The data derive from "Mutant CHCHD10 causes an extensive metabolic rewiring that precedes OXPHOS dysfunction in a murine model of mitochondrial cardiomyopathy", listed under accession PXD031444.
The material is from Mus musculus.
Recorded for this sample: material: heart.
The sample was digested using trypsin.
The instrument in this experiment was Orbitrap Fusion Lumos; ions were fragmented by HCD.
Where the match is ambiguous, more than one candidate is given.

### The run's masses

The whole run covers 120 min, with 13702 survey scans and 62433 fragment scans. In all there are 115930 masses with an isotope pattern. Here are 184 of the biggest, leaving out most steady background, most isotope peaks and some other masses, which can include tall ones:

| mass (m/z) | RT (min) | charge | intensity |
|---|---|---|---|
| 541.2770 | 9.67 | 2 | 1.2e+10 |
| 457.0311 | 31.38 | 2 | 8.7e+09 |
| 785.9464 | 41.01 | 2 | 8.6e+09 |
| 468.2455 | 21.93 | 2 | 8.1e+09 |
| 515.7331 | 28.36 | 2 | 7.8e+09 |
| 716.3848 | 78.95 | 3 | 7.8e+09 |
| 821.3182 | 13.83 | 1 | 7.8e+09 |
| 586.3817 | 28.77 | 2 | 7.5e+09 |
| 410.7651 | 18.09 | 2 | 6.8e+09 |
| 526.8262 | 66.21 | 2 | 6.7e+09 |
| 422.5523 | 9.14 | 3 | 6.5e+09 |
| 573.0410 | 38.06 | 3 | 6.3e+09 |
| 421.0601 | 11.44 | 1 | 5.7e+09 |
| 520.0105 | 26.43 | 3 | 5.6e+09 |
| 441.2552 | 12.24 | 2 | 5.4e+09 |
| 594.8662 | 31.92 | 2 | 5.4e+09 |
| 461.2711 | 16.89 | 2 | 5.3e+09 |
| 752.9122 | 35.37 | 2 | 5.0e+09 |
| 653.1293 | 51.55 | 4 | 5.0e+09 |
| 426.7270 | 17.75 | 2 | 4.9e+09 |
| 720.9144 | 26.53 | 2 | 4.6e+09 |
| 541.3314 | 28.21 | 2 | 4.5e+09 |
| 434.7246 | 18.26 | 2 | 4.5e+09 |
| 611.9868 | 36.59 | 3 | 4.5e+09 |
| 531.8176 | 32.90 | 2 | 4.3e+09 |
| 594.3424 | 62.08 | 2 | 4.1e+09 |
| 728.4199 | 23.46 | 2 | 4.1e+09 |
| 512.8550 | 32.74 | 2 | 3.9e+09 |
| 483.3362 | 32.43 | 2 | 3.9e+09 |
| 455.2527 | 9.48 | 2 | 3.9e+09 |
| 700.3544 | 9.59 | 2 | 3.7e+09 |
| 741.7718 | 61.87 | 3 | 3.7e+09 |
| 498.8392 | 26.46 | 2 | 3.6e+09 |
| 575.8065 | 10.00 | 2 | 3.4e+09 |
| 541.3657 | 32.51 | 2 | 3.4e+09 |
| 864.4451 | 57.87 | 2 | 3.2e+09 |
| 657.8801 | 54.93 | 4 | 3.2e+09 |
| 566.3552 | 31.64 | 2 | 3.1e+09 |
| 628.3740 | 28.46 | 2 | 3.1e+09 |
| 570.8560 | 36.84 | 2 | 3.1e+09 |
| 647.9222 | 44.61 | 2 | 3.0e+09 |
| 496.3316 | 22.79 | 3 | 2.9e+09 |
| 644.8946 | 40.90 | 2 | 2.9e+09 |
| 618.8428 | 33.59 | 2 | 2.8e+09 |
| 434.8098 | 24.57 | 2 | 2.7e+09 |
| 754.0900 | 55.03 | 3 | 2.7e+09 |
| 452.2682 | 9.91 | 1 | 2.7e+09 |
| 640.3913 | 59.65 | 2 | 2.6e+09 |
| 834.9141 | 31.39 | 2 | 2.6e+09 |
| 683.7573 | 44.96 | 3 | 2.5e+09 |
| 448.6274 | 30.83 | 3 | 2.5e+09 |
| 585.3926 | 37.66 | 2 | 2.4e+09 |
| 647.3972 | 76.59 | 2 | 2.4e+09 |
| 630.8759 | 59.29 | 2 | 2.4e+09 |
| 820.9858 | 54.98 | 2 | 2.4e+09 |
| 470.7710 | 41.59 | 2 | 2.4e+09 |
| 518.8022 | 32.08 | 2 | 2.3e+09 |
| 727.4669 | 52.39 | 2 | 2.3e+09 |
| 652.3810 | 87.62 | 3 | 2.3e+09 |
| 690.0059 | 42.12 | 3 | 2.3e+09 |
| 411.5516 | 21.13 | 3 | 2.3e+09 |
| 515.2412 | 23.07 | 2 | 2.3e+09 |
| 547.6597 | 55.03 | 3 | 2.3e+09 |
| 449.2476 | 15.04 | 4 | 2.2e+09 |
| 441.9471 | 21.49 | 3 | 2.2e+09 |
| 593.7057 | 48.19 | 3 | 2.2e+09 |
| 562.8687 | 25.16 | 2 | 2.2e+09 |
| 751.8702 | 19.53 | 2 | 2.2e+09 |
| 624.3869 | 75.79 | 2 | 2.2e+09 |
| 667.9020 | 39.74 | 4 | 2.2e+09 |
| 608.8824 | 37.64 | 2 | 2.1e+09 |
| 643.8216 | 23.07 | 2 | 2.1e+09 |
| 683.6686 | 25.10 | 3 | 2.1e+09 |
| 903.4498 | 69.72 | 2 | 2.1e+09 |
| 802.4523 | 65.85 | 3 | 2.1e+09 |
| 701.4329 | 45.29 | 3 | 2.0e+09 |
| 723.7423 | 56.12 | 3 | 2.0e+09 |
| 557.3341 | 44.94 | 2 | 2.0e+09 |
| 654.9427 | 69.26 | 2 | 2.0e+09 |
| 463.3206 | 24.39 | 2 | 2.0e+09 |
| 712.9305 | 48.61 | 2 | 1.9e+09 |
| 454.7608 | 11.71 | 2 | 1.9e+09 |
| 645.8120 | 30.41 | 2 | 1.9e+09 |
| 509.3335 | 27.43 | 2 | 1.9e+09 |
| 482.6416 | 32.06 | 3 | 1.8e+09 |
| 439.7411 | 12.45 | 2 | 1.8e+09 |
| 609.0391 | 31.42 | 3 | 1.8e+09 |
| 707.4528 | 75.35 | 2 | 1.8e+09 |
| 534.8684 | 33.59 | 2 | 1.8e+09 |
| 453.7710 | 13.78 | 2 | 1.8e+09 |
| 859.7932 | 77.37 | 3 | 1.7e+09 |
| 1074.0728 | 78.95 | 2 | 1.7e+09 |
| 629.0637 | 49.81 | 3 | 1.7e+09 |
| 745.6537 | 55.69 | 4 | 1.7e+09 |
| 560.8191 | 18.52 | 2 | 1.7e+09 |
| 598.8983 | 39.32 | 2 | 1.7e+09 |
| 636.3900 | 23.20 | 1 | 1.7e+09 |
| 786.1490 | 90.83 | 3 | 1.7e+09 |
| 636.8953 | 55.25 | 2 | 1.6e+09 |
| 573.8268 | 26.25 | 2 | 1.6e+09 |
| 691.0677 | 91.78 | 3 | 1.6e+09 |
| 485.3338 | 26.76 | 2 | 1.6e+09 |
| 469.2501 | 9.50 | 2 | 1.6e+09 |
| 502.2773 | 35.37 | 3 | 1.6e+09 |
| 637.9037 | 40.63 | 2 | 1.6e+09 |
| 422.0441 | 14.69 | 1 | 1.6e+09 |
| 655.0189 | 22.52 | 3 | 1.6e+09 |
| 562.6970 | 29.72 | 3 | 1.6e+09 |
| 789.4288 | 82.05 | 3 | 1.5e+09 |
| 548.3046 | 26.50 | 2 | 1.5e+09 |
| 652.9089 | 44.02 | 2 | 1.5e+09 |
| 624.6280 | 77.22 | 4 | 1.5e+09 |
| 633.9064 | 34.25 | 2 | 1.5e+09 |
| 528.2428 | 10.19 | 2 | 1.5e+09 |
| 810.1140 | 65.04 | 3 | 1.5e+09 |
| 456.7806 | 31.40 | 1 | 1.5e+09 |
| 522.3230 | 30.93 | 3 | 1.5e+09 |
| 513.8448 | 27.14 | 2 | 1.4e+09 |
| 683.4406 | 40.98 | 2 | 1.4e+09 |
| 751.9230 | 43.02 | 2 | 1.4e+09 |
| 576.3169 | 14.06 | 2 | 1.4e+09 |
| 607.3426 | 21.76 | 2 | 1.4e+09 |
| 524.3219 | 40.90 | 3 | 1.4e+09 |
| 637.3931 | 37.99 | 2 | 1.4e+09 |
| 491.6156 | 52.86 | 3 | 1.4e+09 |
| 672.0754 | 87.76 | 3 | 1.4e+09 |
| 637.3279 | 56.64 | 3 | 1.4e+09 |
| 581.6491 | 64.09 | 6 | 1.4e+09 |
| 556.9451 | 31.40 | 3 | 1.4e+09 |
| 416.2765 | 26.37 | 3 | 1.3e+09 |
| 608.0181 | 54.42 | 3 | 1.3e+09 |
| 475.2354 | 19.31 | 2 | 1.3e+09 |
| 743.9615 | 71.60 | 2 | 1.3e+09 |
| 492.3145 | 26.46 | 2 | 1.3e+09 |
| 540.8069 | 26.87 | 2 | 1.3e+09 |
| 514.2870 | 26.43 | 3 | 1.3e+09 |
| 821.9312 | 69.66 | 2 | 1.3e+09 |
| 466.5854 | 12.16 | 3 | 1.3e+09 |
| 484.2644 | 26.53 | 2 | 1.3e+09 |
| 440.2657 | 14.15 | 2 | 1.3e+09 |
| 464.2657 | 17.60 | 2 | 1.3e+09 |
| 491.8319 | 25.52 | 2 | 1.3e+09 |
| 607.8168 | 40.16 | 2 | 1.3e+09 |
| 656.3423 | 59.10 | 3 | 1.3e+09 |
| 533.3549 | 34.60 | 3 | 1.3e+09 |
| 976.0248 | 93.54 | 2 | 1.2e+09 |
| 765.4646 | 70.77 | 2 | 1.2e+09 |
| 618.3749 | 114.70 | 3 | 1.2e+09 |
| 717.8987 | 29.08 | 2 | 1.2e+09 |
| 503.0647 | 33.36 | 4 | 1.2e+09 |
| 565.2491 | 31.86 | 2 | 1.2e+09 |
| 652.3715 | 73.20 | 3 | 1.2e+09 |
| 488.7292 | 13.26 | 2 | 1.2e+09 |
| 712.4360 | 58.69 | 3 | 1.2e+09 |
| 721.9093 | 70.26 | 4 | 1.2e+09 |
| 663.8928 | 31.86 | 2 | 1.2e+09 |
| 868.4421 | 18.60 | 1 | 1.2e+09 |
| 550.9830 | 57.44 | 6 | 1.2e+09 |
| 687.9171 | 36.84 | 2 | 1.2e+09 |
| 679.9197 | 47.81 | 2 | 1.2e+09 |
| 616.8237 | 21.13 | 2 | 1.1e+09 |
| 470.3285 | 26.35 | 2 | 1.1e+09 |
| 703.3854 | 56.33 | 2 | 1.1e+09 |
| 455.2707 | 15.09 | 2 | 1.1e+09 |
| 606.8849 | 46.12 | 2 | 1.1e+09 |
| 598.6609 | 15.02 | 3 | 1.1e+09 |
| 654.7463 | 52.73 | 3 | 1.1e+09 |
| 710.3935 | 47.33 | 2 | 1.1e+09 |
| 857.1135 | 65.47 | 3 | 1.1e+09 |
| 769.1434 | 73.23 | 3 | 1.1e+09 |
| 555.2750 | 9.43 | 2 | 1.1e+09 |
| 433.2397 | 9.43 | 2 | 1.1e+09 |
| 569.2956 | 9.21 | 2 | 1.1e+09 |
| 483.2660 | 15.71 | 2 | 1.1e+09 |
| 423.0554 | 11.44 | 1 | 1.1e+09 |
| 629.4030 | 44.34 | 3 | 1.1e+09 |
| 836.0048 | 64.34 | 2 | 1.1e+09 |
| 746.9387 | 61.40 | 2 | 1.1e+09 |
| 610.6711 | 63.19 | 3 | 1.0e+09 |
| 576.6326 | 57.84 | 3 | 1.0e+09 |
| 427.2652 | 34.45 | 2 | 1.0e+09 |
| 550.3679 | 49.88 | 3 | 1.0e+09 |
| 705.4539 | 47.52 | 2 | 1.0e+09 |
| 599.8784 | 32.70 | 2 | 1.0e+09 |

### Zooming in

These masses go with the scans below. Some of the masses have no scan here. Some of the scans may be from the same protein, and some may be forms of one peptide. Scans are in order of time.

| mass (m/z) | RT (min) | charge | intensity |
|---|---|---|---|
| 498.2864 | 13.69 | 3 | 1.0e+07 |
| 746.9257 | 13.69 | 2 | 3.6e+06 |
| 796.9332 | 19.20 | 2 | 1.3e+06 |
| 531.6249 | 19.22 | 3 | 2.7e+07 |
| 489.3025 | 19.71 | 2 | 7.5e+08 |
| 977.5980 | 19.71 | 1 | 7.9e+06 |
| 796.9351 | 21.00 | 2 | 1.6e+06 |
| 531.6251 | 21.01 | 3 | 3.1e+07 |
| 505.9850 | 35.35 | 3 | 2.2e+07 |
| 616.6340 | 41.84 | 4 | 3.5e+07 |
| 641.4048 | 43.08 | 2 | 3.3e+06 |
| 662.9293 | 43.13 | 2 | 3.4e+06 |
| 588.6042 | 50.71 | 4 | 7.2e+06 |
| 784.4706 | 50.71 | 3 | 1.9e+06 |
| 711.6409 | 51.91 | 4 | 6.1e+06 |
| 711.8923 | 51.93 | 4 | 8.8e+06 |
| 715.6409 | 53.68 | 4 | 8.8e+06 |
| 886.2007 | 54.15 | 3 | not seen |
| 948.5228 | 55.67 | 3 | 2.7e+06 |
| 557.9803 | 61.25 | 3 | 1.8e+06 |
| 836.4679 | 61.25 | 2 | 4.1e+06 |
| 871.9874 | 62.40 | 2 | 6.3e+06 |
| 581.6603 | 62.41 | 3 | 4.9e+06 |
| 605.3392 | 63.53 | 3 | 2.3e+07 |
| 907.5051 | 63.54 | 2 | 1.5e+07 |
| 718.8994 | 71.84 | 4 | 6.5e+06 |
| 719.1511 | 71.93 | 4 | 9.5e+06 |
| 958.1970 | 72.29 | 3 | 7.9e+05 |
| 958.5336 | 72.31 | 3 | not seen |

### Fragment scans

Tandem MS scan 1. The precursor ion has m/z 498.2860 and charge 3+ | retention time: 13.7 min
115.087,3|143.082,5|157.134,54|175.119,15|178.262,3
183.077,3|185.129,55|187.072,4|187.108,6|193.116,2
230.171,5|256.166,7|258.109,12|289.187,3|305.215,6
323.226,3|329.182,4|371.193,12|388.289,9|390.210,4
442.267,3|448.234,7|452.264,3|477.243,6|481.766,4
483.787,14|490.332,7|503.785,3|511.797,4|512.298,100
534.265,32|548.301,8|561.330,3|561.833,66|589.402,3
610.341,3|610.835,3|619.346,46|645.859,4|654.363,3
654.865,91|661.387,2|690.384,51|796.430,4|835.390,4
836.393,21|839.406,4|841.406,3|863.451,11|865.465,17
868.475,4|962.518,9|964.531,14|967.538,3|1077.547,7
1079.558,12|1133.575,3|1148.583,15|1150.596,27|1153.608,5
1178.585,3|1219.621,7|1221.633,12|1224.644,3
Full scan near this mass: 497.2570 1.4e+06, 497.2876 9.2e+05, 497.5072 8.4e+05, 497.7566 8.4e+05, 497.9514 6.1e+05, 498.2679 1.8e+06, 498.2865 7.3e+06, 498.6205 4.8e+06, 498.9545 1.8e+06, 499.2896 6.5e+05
Assignments: 115.087 int. AA-CO | 143.082 int. AA | 157.134 a2 | 175.119 y1 | 185.129 b2 | 187.072 int. AD | 256.166 b3 | 258.109 int. AAD | 305.215 whole tag | 371.193 b4 | 390.210 y3 | 477.243 y4 | 483.787 y6(2+) | 490.332 int. GK[+304.2071] | 503.785 y7-NH3(2+) | 512.298 y7(2+) | 534.265 y5 | 561.833 y8(2+) | 589.402 int. VGK[+304.2071] | 610.341 y9-H2O(2+) | 610.835 y9-NH3(2+) | 619.346 y9(2+) | 645.859 y10-H2O(2+) | 654.865 y10(2+) | 690.384 y11(2+)
Matches:
1. LAADVGK[+304.2071]GSSQR - 99%

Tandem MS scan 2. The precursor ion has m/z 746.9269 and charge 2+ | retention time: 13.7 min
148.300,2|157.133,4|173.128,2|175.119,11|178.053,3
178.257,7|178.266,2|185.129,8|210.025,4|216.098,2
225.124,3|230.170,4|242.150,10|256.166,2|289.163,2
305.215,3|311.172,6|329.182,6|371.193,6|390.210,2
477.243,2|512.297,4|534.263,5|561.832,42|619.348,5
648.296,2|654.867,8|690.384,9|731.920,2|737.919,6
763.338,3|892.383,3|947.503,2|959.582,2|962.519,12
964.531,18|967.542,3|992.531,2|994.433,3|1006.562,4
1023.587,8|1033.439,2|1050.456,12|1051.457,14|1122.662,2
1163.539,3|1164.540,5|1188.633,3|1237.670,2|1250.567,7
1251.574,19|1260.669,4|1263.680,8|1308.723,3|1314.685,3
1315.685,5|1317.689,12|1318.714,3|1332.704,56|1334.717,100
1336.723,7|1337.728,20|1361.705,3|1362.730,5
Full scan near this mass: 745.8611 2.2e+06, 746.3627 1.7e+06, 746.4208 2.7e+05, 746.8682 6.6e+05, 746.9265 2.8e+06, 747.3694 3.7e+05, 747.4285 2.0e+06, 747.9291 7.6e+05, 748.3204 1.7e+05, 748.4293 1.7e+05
Same neutral mass as scan 1, at another charge and at about the same time. Recurring here: scan 1's y3, y4, y5, y7(2+), y8(2+), y9(2+), y10(2+) and y11(2+).
Assignments: 157.133 a2 | 175.119 y1 | 185.129 b2 | 256.166 b3 | 305.215 whole tag | 371.193 b4 | 390.210 y3 | 477.243 y4 | 512.297 y7(2+) | 534.263 y5 | 561.832 y8(2+) | 619.348 y9(2+) | 654.867 y10(2+) | 690.384 y11(2+) | 737.919 parent-H2O(2+) | 959.582 b7 | 1006.562 y7-NH3 | 1023.587 y7 | 1122.662 y8 | 1237.670 y9 | 1308.723 y10 | 1362.730 y11-NH3
Matches:
1. LAADVGK[+304.2071]GSSQR - 99%

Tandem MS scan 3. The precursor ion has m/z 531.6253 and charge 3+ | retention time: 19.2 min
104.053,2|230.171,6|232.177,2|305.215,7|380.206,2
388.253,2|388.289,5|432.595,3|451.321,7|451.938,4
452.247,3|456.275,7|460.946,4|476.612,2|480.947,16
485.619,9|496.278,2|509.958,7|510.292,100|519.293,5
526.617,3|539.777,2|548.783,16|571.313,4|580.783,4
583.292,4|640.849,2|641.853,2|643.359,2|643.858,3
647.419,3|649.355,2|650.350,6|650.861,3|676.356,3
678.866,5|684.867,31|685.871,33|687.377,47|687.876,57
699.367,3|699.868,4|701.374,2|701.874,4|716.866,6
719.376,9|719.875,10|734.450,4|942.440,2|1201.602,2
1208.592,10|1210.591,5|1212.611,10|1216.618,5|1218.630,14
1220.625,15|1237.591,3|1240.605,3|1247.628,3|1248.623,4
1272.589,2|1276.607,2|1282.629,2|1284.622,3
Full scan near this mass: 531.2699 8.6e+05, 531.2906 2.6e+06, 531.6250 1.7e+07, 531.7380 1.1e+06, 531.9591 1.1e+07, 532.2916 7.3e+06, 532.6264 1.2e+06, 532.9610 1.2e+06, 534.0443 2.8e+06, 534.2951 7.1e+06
Assignments: 104.053 immonium M | 305.215 whole tag | 451.321 y1 | 452.247 b1 | 510.292 parent-CH4SO(3+) | 519.293 b2-CH4SO | 571.313 y7(2+) | 583.292 b2 | 647.419 y3-NH3 | 734.450 y4-NH3
Matches:
1. [+304.2071]-M[+15.9949]MMQSGRK[+304.2071] - 90%

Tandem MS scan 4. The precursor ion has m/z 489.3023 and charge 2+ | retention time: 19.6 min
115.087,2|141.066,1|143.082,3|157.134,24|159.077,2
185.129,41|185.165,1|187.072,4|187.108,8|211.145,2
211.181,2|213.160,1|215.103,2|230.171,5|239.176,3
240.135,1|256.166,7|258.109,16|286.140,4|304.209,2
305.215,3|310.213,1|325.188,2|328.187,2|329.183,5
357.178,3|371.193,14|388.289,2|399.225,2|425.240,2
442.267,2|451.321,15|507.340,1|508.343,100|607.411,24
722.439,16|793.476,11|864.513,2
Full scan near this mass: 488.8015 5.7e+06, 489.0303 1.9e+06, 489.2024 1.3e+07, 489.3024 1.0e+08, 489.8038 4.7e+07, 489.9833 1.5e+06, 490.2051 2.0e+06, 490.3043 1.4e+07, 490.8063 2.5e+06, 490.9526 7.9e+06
Relative to scan 1, this peptide measures about 515.25 Da lighter. Shared peaks include scan 1's b2, b3 and b4.
Assignments: 115.087 int. AA-CO | 143.082 int. AA | 157.134 a2 | 159.077 int. AD-CO | 185.129 b2 | 187.072 int. AD | 187.108 int. DV-CO | 215.103 int. DV | 256.166 b3 | 258.109 int. AAD | 286.140 int. ADV | 305.215 whole tag | 357.178 int. AADV | 371.193 b4 | 451.321 y1 | 508.343 y2 | 607.411 y3 | 722.439 y4 | 793.476 y5 | 864.513 y6
Matches:
1. LAADVGK[+304.2071] - 99%

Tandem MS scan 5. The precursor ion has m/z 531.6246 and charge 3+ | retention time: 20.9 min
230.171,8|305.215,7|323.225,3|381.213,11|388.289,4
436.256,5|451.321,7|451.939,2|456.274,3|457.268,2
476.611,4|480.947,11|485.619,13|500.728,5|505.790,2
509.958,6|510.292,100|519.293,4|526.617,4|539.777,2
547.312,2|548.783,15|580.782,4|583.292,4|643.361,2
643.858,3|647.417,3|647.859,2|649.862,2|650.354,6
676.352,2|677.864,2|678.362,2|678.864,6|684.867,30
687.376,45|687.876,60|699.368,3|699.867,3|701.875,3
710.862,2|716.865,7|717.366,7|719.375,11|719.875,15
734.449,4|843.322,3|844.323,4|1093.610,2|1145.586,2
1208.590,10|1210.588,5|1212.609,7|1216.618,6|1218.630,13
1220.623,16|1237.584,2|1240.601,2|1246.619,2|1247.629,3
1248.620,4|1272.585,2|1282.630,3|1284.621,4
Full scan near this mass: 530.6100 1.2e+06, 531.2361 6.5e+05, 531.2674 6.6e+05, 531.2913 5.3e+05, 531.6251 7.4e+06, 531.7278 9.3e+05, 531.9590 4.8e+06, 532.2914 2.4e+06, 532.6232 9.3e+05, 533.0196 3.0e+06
Assignments: 305.215 whole tag | 436.256 b1 | 451.321 y1 | 505.790 y6(2+) | 510.292 parent-CH4SO(3+) | 519.293 b2-CH4SO | 583.292 b2 | 647.417 y3-NH3 | 734.449 y4-NH3 | 1093.610 y7-CH4SO
Matches:
1. [+304.2071]-MM[+15.9949]MQSGRK[+304.2071] - 85%

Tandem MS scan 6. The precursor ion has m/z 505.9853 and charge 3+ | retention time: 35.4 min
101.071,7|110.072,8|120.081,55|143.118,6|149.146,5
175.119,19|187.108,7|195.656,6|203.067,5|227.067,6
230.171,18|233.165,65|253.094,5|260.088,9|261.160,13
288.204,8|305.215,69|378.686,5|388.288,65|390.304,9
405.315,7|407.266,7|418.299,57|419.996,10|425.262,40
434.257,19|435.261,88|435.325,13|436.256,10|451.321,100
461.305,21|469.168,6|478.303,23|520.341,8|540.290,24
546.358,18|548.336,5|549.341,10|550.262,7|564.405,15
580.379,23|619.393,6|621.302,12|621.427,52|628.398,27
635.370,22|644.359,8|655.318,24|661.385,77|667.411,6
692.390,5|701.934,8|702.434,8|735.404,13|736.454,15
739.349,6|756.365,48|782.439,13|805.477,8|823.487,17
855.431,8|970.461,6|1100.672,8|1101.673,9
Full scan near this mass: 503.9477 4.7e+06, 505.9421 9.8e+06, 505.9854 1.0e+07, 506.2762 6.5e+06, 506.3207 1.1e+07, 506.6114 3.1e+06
Assignments: 120.081 immonium F | 233.165 a2 | 260.088 int. SDG | 261.160 b2 | 305.215 whole tag | 451.321 y1 | 564.405 y2 | 619.393 y6-H2O(2+) | 621.427 y3 | 628.398 y6(2+) | 635.370 int. K[+304.2071]SD | 667.411 int. FK[+304.2071]S | 692.390 int. K[+304.2071]SDG | 701.934 y7(2+) | 702.434 y7(2+) 13C | 736.454 y4 | 782.439 int. FK[+304.2071]SD | 805.477 y5-H2O | 823.487 y5
Matches:
1. IFK[+304.2071]SDGLK[+304.2071] - 99%

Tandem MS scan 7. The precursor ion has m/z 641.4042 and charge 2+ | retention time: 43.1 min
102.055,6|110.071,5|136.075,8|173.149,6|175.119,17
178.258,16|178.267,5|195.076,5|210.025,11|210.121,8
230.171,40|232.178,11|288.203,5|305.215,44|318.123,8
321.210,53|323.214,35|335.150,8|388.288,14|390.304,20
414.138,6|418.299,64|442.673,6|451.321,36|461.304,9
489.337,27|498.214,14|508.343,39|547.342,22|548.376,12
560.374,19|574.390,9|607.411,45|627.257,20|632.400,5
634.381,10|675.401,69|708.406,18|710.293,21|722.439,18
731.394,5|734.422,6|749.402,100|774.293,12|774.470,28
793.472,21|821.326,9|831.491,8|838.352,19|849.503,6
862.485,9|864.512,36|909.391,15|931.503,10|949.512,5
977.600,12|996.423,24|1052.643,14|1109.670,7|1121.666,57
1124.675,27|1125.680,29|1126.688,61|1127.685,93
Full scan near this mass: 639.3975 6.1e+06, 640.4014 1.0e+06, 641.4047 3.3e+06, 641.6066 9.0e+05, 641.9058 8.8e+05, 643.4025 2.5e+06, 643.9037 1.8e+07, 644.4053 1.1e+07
Against scan 4, the neutral mass is about 304.20 Da heavier. The peaks in common include that scan's y1, y2, y3, y4, y5 and y6. Moved by the same mass: that scan's b2 to 489.337, b3 to 560.374, b4 to 675.401.
Assignments: 305.215 whole tag | 390.304 a1 | 418.299 b1 | 451.321 y1 | 489.337 b2 | 508.343 y2 | 560.374 b3 | 607.411 y3 | 632.400 parent-H2O(2+) | 675.401 b4 | 722.439 y4 | 774.470 b5 | 793.472 y5 | 831.491 b6 | 864.512 y6
Matches:
1. [+304.2071]-LAADVGK[+304.2071] - 99%

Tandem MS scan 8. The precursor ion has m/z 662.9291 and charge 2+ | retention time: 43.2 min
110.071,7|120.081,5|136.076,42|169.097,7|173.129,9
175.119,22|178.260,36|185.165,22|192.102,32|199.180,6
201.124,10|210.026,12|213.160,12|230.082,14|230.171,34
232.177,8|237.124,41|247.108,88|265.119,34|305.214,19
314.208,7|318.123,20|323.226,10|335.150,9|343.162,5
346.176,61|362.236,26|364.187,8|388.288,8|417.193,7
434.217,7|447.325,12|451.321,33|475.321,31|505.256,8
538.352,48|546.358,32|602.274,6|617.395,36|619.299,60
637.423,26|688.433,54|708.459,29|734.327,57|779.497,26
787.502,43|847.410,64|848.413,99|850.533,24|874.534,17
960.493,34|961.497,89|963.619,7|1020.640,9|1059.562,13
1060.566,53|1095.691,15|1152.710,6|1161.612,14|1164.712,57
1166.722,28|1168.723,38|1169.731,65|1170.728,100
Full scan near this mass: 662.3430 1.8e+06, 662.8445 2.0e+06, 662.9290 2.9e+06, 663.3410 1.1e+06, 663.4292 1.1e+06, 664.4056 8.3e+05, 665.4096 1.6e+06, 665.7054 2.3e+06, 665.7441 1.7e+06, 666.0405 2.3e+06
Assignments: 305.214 whole tag | 362.236 b1 | 447.325 a2 | 451.321 y1 | 475.321 b2 | 538.352 y2 | 546.358 b3 | 617.395 b4 | 637.423 y3 | 688.433 b5 | 708.459 y4 | 779.497 y5 | 787.502 b6 | 850.533 y6 | 874.534 b7 | 963.619 y7
Matches:
1. [+304.2071]-GIAAAVSK[+304.2071] - 99%

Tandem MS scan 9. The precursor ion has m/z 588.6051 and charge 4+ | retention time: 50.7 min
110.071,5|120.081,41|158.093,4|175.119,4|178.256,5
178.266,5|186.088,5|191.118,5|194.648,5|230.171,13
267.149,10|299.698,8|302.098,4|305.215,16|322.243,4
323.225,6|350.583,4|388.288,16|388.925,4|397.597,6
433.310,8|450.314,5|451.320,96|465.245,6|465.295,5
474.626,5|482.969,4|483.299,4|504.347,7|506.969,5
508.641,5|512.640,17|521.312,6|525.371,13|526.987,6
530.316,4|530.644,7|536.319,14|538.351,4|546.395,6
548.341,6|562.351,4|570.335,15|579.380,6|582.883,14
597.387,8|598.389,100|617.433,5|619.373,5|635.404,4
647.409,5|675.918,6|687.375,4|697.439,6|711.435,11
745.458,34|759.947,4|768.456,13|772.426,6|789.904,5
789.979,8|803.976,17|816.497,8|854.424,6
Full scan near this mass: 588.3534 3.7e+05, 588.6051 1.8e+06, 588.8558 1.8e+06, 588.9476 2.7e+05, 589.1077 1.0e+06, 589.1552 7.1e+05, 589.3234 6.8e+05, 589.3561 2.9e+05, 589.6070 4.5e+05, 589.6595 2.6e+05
Assignments: 120.081 immonium F | 158.093 int. AN-CO | 186.088 int. AN | 299.698 y2(2+) | 302.098 int. DEG | 305.215 whole tag | 350.583 b4(3+) | 388.925 b5(3+) | 433.310 b1 | 451.320 y1 | 474.626 b8(3+) | 504.347 int. AK[+304.2071] | 512.640 b9(3+) | 525.371 b4(2+) | 536.319 b10(3+) | 546.395 b2 | 548.341 int. K[+304.2071]D | 582.883 b5(2+) | 598.389 y2 | 617.433 b3 | 619.373 int. AK[+304.2071]D | 647.409 b6(2+) | 675.918 b7(2+) | 711.435 b8(2+) | 745.458 y3 | 759.947 b9-NH3(2+) | 768.456 b9(2+) | 803.976 b10(2+) | 816.497 y4
Matches:
1. [+304.2071]-KIAK[+304.2071]DEGANAFFK[+304.2071] - 55%
2. K[+304.2071]IAK[+304.2071]DEGANAFFK[+304.2071] - 45%

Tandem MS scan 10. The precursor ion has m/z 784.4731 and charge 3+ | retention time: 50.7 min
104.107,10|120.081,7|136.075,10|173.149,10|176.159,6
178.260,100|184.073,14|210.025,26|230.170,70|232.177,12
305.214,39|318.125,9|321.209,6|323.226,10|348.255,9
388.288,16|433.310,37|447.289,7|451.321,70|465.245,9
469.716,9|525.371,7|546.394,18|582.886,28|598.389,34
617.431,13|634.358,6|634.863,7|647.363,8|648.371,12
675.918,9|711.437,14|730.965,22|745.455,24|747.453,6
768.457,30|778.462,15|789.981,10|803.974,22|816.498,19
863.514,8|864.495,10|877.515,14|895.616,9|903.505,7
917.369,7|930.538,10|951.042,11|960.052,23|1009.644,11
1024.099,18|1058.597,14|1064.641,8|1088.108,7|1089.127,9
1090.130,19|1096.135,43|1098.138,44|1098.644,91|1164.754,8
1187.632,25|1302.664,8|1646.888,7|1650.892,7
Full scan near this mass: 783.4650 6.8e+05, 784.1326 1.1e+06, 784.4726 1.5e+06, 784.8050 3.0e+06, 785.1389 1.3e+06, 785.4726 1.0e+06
Assignments: 120.081 immonium F | 305.214 whole tag | 433.310 b1 | 451.321 y1 | 525.371 b4(2+) | 546.394 b2 | 582.886 b5(2+) | 598.389 y2 | 617.431 b3 | 675.918 b7(2+) | 711.437 b8(2+) | 745.455 y3 | 768.457 b9(2+) | 778.462 parent-H2O(3+) | 803.974 b10(2+) | 816.498 y4 | 877.515 b11(2+) | 903.505 y11(2+) | 930.538 y5 | 951.042 b12(2+) | 960.052 y12(2+) | 1058.597 y7 | 1164.754 b5 | 1187.632 y8 | 1302.664 y9
Matches:
1. [+304.2071]-KIAK[+304.2071]DEGANAFFK[+304.2071] - 65%
2. K[+304.2071]IAK[+304.2071]DEGANAFFK[+304.2071] - 35%

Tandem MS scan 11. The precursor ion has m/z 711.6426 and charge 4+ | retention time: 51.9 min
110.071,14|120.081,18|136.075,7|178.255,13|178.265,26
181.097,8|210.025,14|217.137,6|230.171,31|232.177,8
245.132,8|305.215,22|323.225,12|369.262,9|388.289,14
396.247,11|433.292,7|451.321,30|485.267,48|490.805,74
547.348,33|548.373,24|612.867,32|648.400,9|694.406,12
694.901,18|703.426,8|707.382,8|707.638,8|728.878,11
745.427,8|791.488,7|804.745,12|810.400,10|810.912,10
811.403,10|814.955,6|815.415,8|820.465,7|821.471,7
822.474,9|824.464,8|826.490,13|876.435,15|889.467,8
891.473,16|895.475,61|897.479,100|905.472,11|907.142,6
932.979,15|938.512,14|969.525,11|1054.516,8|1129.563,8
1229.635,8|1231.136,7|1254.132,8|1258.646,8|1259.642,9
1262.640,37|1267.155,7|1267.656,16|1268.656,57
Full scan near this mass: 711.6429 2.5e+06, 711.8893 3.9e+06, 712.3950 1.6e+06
Assignments: 136.075 immonium Y | 305.215 whole tag | 369.262 b1(2+) | 433.292 b3(2+) | 451.321 y1 | 485.267 y4(2+) | 490.805 b4(2+) | 547.348 b5(2+) | 612.867 b6(2+) | 694.406 b7(2+) | 707.382 parent-NH3(4+) | 707.638 parent-NH3(4+) 13C | 728.878 y9(2+) | 791.488 y3-H2O | 814.955 b10-H2O(2+) | 969.525 y4
Matches:
1. [+304.2071]-K[+304.2071]GADIMYTGTLDC[+57.0215]W[+15.9949]RK[+304.2071] - 75%

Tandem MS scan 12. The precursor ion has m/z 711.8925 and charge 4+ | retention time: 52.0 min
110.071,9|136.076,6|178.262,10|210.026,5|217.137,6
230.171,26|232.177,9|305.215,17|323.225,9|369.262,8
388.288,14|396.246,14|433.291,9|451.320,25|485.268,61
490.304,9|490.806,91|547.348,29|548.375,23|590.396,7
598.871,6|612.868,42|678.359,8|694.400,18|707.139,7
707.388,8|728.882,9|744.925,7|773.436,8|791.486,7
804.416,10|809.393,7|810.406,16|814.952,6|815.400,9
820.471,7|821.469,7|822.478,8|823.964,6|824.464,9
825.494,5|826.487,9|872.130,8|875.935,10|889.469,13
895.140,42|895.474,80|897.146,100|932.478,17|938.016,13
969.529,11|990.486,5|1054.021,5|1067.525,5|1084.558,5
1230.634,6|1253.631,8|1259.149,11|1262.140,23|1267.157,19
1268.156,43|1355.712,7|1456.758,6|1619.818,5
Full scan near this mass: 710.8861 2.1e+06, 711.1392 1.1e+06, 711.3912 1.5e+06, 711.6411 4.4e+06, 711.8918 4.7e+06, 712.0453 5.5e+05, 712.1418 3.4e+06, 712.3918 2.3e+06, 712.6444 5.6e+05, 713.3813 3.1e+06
Assignments: 136.076 immonium Y | 305.215 whole tag | 369.262 b1(2+) | 433.291 b3(2+) | 451.320 y1 | 485.268 y4(2+) | 490.806 b4(2+) | 547.348 b5(2+) | 590.396 y2-NH3 | 612.868 b6(2+) | 678.359 y8(2+) | 694.400 b7(2+) | 707.139 parent-H2O(4+) | 707.388 parent-NH3(4+) | 728.882 y9(2+) | 744.925 b8(2+) | 773.436 b9(2+) | 791.486 y3-H2O | 814.952 b10-H2O(2+) | 823.964 b10(2+) | 824.464 b10(2+) 13C | 875.935 y11(2+) | 932.478 y12(2+) | 938.016 b12(2+) | 969.529 y4 | 1054.021 y15(2+) | 1067.525 y5-NH3 | 1084.558 y5 | 1355.712 y8 | 1456.758 y9 | 1619.818 y10
Matches:
1. [+304.2071]-K[+304.2071]GADIMYTGTLDC[+57.0215]W[+15.9949]RK[+304.2071] picked at isotope +1 - 65%

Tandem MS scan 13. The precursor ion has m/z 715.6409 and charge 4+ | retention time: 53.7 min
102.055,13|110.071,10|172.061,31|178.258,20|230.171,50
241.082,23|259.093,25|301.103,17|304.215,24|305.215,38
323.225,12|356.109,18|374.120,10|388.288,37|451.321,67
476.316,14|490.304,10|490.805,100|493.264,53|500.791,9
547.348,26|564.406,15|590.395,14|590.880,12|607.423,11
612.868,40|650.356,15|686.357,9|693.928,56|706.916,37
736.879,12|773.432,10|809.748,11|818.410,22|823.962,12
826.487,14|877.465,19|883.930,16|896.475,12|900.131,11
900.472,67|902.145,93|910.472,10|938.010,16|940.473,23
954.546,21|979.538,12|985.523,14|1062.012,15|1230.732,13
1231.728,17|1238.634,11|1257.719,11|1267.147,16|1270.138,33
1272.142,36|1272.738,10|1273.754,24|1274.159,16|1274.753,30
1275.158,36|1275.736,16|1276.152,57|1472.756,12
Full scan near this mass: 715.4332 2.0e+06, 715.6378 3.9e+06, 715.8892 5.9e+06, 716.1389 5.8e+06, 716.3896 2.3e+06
Assignments: 304.215 y2(2+) | 305.215 whole tag | 451.321 y1 | 490.805 b4(2+) | 493.264 y4(2+) | 547.348 b5(2+) | 590.395 y2-NH3 | 607.423 y2 | 612.868 b6(2+) | 686.357 y8(2+) | 736.879 y9(2+) | 773.432 b9(2+) | 818.410 y10(2+) | 823.962 b10(2+) | 883.930 y11(2+) | 938.010 b12(2+) | 940.473 y12(2+) | 985.523 y4 | 1062.012 y15(2+) | 1472.756 y9
Matches:
1. [+304.2071]-K[+304.2071]GADIMYTGTLDC[+57.0215]W[+31.9898]RK[+304.2071] - 90%

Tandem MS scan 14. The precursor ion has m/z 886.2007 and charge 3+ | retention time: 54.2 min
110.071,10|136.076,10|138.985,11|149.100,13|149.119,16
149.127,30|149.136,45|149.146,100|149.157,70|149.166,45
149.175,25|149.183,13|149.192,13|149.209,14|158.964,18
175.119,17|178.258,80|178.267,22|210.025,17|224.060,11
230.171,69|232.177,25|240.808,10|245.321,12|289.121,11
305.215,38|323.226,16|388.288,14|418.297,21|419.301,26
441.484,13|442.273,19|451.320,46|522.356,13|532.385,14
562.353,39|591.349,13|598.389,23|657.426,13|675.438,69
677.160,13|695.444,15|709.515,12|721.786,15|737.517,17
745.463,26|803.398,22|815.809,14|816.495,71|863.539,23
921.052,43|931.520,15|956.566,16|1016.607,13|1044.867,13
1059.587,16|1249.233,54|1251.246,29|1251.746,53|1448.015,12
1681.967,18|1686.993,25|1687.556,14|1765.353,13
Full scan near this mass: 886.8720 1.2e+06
Assignments: 305.215 whole tag | 451.320 y1 | 598.389 y2 | 709.515 a1 | 737.517 b1 | 745.463 y3 | 816.495 y4 | 863.539 b8(2+) | 921.052 b9(2+) | 931.520 y5 | 956.566 b10(2+) | 1059.587 y7
Matches:
1. [+304.2071]-K[+304.2071]IAK[+304.2071]DEGAN[+0.9840]AFFK[+304.2071] - 99%

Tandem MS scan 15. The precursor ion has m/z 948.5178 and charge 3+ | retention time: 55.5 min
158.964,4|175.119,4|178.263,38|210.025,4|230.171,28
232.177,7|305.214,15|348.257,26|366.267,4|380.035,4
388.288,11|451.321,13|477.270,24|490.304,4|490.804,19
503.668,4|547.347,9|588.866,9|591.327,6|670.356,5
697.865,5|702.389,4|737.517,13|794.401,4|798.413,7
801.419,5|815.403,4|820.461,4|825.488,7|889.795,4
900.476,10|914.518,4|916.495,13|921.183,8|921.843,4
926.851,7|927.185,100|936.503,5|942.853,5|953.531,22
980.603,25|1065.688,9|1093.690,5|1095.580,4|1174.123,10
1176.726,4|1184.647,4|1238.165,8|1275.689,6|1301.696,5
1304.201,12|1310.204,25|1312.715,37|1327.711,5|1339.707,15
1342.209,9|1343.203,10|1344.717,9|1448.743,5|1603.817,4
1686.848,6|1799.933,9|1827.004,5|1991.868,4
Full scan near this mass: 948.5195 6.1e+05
Relative to scan 13, this peptide measures about 16.00 Da lighter. Shared peaks include scan 13's b4(2+), b5(2+) and y1.
Assignments: 305.214 whole tag | 451.321 y1 | 477.270 y4(2+) | 490.804 b4(2+) | 547.347 b5(2+) | 591.327 y6(2+) | 670.356 y8(2+) | 702.389 b7(2+) | 737.517 b1 | 927.185 parent-CH4SO(3+) | 936.503 y4-NH3 | 942.853 parent-NH3(3+) | 953.531 y4 | 980.603 b4 | 1065.688 a5 | 1093.690 b5 | 1176.726 b6-CH4SO | 1339.707 y8 | 1603.817 y10 | 1799.933 y12-CH4SO | 1827.004 b12-CH4SO
Matches:
1. [+304.2071]-K[+304.2071]GADIM[+15.9949]YTGTLDC[+57.0215]WRK[+304.2071] - 99%

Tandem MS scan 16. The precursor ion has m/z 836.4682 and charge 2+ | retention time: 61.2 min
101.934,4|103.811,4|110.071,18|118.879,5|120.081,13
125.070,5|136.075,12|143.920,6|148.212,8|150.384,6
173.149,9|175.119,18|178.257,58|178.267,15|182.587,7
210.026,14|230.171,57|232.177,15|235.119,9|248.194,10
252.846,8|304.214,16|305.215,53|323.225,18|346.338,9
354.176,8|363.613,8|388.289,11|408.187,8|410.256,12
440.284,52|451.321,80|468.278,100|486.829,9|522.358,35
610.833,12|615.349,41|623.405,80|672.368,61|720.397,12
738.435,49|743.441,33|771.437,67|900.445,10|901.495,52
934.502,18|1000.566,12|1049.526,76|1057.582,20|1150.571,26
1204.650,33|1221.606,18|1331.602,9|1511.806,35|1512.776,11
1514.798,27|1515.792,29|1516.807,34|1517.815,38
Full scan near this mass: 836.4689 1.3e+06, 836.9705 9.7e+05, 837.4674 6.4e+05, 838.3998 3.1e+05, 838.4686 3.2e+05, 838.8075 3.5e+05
Assignments: 120.081 immonium F | 136.075 immonium Y | 305.215 whole tag | 440.284 a1 | 451.321 y1 | 468.278 b1 | 522.358 y2 | 615.349 b2 | 623.405 y3 | 672.368 b3 | 738.435 y4 | 743.441 a4 | 771.437 b4 | 901.495 y5 | 934.502 b5 | 1000.566 y6 | 1049.526 b6 | 1057.582 y7 | 1150.571 b7 | 1204.650 y8 | 1221.606 b8
Matches:
1. [+304.2071]-YFGVYDTAK[+304.2071] - 99%

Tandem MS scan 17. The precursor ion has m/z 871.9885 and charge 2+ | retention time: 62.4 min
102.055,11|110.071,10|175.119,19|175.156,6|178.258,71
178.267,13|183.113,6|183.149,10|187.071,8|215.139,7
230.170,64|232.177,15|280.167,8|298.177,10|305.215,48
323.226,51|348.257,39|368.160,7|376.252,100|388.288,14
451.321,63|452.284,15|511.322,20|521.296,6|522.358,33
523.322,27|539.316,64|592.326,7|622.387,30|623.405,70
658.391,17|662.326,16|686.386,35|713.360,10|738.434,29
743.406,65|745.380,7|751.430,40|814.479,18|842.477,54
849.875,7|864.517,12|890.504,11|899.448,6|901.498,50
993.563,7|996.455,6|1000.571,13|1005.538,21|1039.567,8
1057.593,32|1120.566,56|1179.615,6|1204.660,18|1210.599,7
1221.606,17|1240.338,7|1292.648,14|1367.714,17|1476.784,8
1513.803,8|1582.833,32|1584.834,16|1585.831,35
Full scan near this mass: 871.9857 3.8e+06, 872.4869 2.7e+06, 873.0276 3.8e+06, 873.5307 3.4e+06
Against scan 16, this peptide measures about 71.04 Da heavier. Recurring here: that scan's y1, y2, y3, y4, y5, y6, y7 and y8. Moved by the same mass: scan 16's b1 to 539.316 (b2 here), b2 to 686.386 (b3 here), b3 to 743.406 (b4 here), b4 to 842.477 (b5 here), b5 to 1005.538 (b6 here).
Assignments: 305.215 whole tag | 348.257 a1 | 368.160 int. YFG | 376.252 b1 | 451.321 y1 | 511.322 a2 | 522.358 y2 | 539.316 b2 | 623.405 y3 | 658.391 a3 | 686.386 b3 | 738.434 y4 | 743.406 b4 | 814.479 a5 | 842.477 b5 | 901.498 y5 | 1000.571 y6 | 1005.538 b6 | 1039.567 y7-H2O | 1057.593 y7 | 1120.566 b7 | 1204.660 y8 | 1221.606 b8 | 1292.648 b9 | 1367.714 y9
Matches:
1. [+304.2071]-AYFGVYDTAK[+304.2071] - 99%

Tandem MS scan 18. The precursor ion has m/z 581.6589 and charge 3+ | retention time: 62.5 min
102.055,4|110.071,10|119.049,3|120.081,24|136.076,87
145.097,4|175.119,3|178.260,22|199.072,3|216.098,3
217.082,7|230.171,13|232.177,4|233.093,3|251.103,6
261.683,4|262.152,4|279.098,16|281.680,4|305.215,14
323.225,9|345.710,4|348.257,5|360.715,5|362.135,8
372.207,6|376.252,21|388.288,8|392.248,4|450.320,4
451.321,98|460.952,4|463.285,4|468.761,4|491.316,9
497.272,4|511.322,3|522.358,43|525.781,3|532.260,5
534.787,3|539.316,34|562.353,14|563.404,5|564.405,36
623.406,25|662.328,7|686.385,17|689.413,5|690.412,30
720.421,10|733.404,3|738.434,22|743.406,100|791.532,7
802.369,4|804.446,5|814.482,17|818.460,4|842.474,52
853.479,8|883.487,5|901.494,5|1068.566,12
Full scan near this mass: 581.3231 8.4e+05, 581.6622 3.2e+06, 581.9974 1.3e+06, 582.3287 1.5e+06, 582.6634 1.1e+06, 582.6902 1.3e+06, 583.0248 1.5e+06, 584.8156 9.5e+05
Same neutral mass as scan 17, in a different charge state and at about the same time. The peaks in common include scan 17's b3, b4, b5, y1, y2, y3, y4 and y5.
Assignments: 120.081 immonium F | 136.076 immonium Y | 199.072 int. DT-H2O | 217.082 int. DT | 251.103 int. YD-CO | 261.683 y2(2+) | 279.098 int. YD | 305.215 whole tag | 348.257 a1 | 360.715 y4-H2O(2+) | 376.252 b1 | 451.321 y1 | 511.322 a2 | 522.358 y2 | 539.316 b2 | 623.406 y3 | 686.385 b3 | 720.421 y4-H2O | 738.434 y4 | 743.406 b4 | 814.482 a5 | 842.474 b5 | 883.487 y5-H2O | 901.494 y5
Matches:
1. [+304.2071]-AYFGVYDTAK[+304.2071] - 99%

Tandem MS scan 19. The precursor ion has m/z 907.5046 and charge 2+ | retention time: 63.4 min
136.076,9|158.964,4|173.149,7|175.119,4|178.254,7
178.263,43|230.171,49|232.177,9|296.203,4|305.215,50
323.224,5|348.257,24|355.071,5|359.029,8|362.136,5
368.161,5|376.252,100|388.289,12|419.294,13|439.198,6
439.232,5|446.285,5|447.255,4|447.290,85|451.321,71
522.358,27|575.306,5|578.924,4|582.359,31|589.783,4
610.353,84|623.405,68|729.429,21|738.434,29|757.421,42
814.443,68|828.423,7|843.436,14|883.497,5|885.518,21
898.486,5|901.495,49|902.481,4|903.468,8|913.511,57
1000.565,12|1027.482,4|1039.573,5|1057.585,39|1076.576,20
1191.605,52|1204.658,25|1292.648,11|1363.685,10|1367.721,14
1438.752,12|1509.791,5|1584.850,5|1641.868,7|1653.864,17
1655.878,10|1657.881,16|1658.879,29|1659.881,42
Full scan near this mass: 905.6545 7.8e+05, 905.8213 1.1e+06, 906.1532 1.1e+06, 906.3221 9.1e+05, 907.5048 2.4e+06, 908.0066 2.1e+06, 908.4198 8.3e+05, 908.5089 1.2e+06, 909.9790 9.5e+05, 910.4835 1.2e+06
Relative to scan 17, this peptide measures about 71.03 Da heavier. Shared peaks include that scan's y2, y3, y4, y5, y6, y7, y8 and y9. Moved by the same mass: scan 17's b2 to 610.353 (b3 here), b3 to 757.421 (b4 here), b4 to 814.443 (b5 here), b5 to 913.511 (b6 here), b6 to 1076.576 (b7 here).
Assignments: 136.076 immonium Y | 305.215 whole tag | 348.257 a1 | 368.161 int. YFG | 376.252 b1 | 419.294 a2 | 439.198 int. AYFG | 447.290 b2 | 451.321 y1 | 522.358 y2 | 582.359 a3 | 610.353 b3 | 623.405 y3 | 729.429 a4 | 738.434 y4 | 757.421 b4 | 814.443 b5 | 885.518 a6 | 901.495 y5 | 913.511 b6 | 1000.565 y6 | 1039.573 y7-H2O | 1057.585 y7 | 1076.576 b7 | 1191.605 b8 | 1204.658 y8 | 1292.648 b9 | 1363.685 b10 | 1367.721 y9 | 1438.752 y10
Matches:
1. [+304.2071]-AAYFGVYDTAK[+304.2071] - 99%

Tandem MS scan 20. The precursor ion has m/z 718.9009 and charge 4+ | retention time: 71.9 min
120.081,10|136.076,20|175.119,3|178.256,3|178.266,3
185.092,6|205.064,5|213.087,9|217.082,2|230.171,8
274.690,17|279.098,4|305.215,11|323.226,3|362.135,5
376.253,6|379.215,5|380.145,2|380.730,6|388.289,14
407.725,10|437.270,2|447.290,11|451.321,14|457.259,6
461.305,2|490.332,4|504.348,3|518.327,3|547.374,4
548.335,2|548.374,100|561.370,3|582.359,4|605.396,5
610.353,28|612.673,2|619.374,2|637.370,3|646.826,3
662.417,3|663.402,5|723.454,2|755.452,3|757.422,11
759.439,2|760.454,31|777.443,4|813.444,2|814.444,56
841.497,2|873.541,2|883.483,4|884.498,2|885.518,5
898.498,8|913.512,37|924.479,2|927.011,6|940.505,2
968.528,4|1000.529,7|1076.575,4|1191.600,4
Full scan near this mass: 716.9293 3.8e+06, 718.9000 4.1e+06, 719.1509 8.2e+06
Against scan 19, this peptide measures about 1058.58 Da heavier. Shared peaks include scan 19's b2, b3, b4, b5, b6, b7, b8 and y1.
Assignments: 120.081 immonium F | 136.076 immonium Y | 185.092 int. PD-CO | 205.064 int. GM[+15.9949] | 213.087 int. PD | 217.082 int. DT | 274.690 y2(2+) | 279.098 int. YD | 305.215 whole tag | 362.135 int. YDT-H2O | 376.253 b1 | 380.145 int. YDT | 380.730 y4(2+) | 437.270 y5(2+) | 447.290 b2 | 451.321 y1 | 490.332 int. K[+304.2071]G | 504.348 int. AK[+304.2071] | 548.374 y2 | 561.370 int. AK[+304.2071]G | 582.359 a3 | 605.396 int. TAK[+304.2071] | 610.353 b3 | 637.370 int. K[+304.2071]GM[+15.9949] | 662.417 int. TAK[+304.2071]G | 663.402 y3 | 723.454 y8-CH4SO(2+) | 755.452 y8(2+) | 757.422 b4 | 760.454 y4 | 814.444 b5 | 841.497 y10(2+) | 873.541 y5 | 885.518 a6 | 898.498 b11(2+) | 913.512 b6 | 927.011 b12(2+) | 1000.529 b13(2+) | 1076.575 b7 | 1191.600 b8
Matches:
1. [+304.2071]-AAYFGVYDTAK[+304.2071]GM[+15.9949]LPDPK[+304.2071] - 99%

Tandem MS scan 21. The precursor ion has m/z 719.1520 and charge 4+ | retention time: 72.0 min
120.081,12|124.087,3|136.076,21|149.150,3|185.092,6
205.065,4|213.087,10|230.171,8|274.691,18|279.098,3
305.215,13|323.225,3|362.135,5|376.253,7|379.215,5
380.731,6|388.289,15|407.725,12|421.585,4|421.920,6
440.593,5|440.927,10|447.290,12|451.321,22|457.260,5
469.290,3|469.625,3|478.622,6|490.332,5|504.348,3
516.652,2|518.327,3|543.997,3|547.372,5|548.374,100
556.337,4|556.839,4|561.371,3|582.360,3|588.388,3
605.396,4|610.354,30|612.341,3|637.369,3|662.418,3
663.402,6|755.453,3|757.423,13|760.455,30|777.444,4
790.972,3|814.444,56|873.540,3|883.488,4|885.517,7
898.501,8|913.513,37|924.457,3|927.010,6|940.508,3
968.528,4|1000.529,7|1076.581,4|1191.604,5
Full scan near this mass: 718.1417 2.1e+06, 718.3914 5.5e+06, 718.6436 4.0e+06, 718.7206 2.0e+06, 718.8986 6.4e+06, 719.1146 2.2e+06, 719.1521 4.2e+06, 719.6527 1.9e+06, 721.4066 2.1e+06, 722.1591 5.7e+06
Assignments: 120.081 immonium F | 136.076 immonium Y | 185.092 int. PD-CO | 205.065 int. GM[+15.9949] | 213.087 int. PD | 274.691 y2(2+) | 279.098 int. YD | 305.215 whole tag | 376.253 b1 | 380.731 y4(2+) | 447.290 b2 | 451.321 y1 | 490.332 int. K[+304.2071]G | 504.348 int. AK[+304.2071] | 548.374 y2 | 561.371 int. AK[+304.2071]G | 582.360 a3 | 605.396 int. TAK[+304.2071] | 610.354 b3 | 637.369 int. K[+304.2071]GM[+15.9949] | 662.418 int. TAK[+304.2071]G | 663.402 y3 | 755.453 y8(2+) | 757.423 b4 | 760.455 y4 | 790.972 y9(2+) | 814.444 b5 | 873.540 y5 | 885.517 a6 | 898.501 b11(2+) | 913.513 b6 | 927.010 b12(2+) | 1000.529 b13(2+) | 1076.581 b7 | 1191.604 b8
Matches:
1. [+304.2071]-AAYFGVYDTAK[+304.2071]GM[+15.9949]LPDPK[+304.2071] picked at isotope +1 - 99%

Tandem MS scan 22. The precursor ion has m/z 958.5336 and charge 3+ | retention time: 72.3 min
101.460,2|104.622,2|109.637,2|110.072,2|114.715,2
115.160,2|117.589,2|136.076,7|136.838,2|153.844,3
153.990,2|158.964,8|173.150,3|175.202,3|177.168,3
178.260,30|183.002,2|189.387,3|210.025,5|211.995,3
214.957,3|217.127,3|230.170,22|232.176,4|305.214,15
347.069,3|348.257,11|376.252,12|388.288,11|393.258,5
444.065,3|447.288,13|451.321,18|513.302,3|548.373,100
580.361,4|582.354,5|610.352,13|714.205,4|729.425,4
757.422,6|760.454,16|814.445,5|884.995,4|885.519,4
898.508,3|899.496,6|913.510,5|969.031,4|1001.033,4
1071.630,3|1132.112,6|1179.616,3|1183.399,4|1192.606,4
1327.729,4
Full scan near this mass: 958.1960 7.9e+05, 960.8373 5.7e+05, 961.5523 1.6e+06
Assignments: 136.076 immonium Y | 305.214 whole tag | 348.257 a1 | 376.252 b1 | 447.288 b2 | 451.321 y1 | 548.373 y2 | 582.354 a3 | 610.352 b3 | 729.425 a4 | 757.422 b4 | 760.454 y4 | 814.445 b5 | 885.519 a6 | 898.508 b11(2+) | 913.510 b6 | 1132.112 y15(2+)
Matches:
1. [+304.2071]-AAYFGVYDTAK[+304.2071]GM[+15.9949]LPDPK[+304.2071] picked at isotope +1 - 99%

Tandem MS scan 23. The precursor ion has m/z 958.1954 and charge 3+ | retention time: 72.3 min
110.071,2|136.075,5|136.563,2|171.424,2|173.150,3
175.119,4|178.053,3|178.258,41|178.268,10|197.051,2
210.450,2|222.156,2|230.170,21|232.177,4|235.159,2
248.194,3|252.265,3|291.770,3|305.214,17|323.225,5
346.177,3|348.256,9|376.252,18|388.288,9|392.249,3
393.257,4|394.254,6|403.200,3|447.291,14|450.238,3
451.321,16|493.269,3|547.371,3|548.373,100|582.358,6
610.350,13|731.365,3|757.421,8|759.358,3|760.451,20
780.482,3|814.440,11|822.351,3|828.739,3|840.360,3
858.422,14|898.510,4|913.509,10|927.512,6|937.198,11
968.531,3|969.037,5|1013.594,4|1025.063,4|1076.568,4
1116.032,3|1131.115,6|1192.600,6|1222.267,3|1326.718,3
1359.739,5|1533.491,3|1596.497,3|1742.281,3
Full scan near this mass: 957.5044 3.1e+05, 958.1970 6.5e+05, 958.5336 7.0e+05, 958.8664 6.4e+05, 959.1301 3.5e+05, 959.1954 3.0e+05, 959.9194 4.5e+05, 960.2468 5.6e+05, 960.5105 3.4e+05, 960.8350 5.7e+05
Same neutral mass as scan 20, in a different charge state and at about the same time. Recurring here: that scan's b3, b4, b5, b6, b7, y1, y2 and y4.
Assignments: 136.075 immonium Y | 305.214 whole tag | 348.256 a1 | 376.252 b1 | 447.291 b2 | 451.321 y1 | 548.373 y2 | 582.358 a3 | 610.350 b3 | 757.421 b4 | 760.451 y4 | 814.440 b5 | 913.509 b6 | 1013.594 y7-CH4SO | 1076.568 b7
Matches:
1. [+304.2071]-AAYFGVYDTAK[+304.2071]GM[+15.9949]LPDPK[+304.2071] - 99%

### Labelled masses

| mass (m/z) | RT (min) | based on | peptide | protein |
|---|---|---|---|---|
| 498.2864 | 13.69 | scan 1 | LAADVGK[+304.2071]GSSQR | Slc25a4 |
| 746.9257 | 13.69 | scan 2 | LAADVGK[+304.2071]GSSQR | Slc25a4 |
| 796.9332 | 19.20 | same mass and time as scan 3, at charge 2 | [+304.2071]-M[+15.9949]MMQSGRK[+304.2071] | Slc25a4 (or a close relative) |
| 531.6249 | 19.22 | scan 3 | [+304.2071]-M[+15.9949]MMQSGRK[+304.2071] | Slc25a4 (or a close relative) |
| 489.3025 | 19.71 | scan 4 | LAADVGK[+304.2071] | Slc25a4 (or a close relative) |
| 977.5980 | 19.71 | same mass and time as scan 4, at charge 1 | LAADVGK[+304.2071] | Slc25a4 (or a close relative) |
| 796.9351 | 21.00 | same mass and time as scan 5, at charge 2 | [+304.2071]-MM[+15.9949]MQSGRK[+304.2071] | Slc25a4 (or a close relative) |
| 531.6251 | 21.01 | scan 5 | [+304.2071]-MM[+15.9949]MQSGRK[+304.2071] | Slc25a4 (or a close relative) |
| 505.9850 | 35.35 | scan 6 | IFK[+304.2071]SDGLK[+304.2071] | Slc25a4 |
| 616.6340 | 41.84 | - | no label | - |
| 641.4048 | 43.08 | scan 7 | [+304.2071]-LAADVGK[+304.2071] | Slc25a4 (or a close relative) |
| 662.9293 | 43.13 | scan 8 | [+304.2071]-GIAAAVSK[+304.2071] | Slc25a4 |
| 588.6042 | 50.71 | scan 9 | [+304.2071]-KIAK[+304.2071]DEGANAFFK[+304.2071] (site uncertain) | Slc25a4 |
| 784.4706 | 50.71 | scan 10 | [+304.2071]-KIAK[+304.2071]DEGANAFFK[+304.2071] (site uncertain) | Slc25a4 |
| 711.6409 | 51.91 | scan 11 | [+304.2071]-K[+304.2071]GADIMYTGTLDC[+57.0215]W[+15.9949]RK[+304.2071] (uncertain) | Slc25a4, if the peptide is right |
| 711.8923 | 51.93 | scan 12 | [+304.2071]-K[+304.2071]GADIMYTGTLDC[+57.0215]W[+15.9949]RK[+304.2071] picked at isotope +1 (uncertain) | Slc25a4, if the peptide is right |
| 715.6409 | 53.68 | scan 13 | [+304.2071]-K[+304.2071]GADIMYTGTLDC[+57.0215]W[+31.9898]RK[+304.2071] | Slc25a4 |
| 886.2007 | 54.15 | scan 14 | [+304.2071]-K[+304.2071]IAK[+304.2071]DEGAN[+0.9840]AFFK[+304.2071] | Slc25a4 |
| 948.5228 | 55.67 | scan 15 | [+304.2071]-K[+304.2071]GADIM[+15.9949]YTGTLDC[+57.0215]WRK[+304.2071] | Slc25a4 |
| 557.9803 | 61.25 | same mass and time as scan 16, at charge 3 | [+304.2071]-YFGVYDTAK[+304.2071] | Slc25a4 |
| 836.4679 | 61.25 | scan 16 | [+304.2071]-YFGVYDTAK[+304.2071] | Slc25a4 |
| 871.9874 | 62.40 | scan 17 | [+304.2071]-AYFGVYDTAK[+304.2071] | Slc25a4 |
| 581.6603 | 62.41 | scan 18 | [+304.2071]-AYFGVYDTAK[+304.2071] | Slc25a4 |
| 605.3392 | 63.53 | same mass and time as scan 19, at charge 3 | [+304.2071]-AAYFGVYDTAK[+304.2071] | Slc25a4 |
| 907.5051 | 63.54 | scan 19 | [+304.2071]-AAYFGVYDTAK[+304.2071] | Slc25a4 |
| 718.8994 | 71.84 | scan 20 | [+304.2071]-AAYFGVYDTAK[+304.2071]GM[+15.9949]LPDPK[+304.2071] | Slc25a4 |
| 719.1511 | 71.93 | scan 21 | [+304.2071]-AAYFGVYDTAK[+304.2071]GM[+15.9949]LPDPK[+304.2071] picked at isotope +1 | Slc25a4 |
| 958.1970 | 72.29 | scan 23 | [+304.2071]-AAYFGVYDTAK[+304.2071]GM[+15.9949]LPDPK[+304.2071] | Slc25a4 |
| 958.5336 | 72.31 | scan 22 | [+304.2071]-AAYFGVYDTAK[+304.2071]GM[+15.9949]LPDPK[+304.2071] picked at isotope +1 | Slc25a4 |

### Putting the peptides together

- Scans 1, 2, 3, 4, 5, 6, 7, 8, 9, 10, 13, 14, 15, 16, 17, 18, 19, 20, 21, 22 and 23: 11 peptides of ADP/ATP translocase 1 (Slc25a4, P48962). These scans cover residues 16-23, 141-152, 164-171, 189-206 and 238-272 of its 298 residues. 2 of the peptides could also come from a close relative. Scans 11 and 12 may belong here too.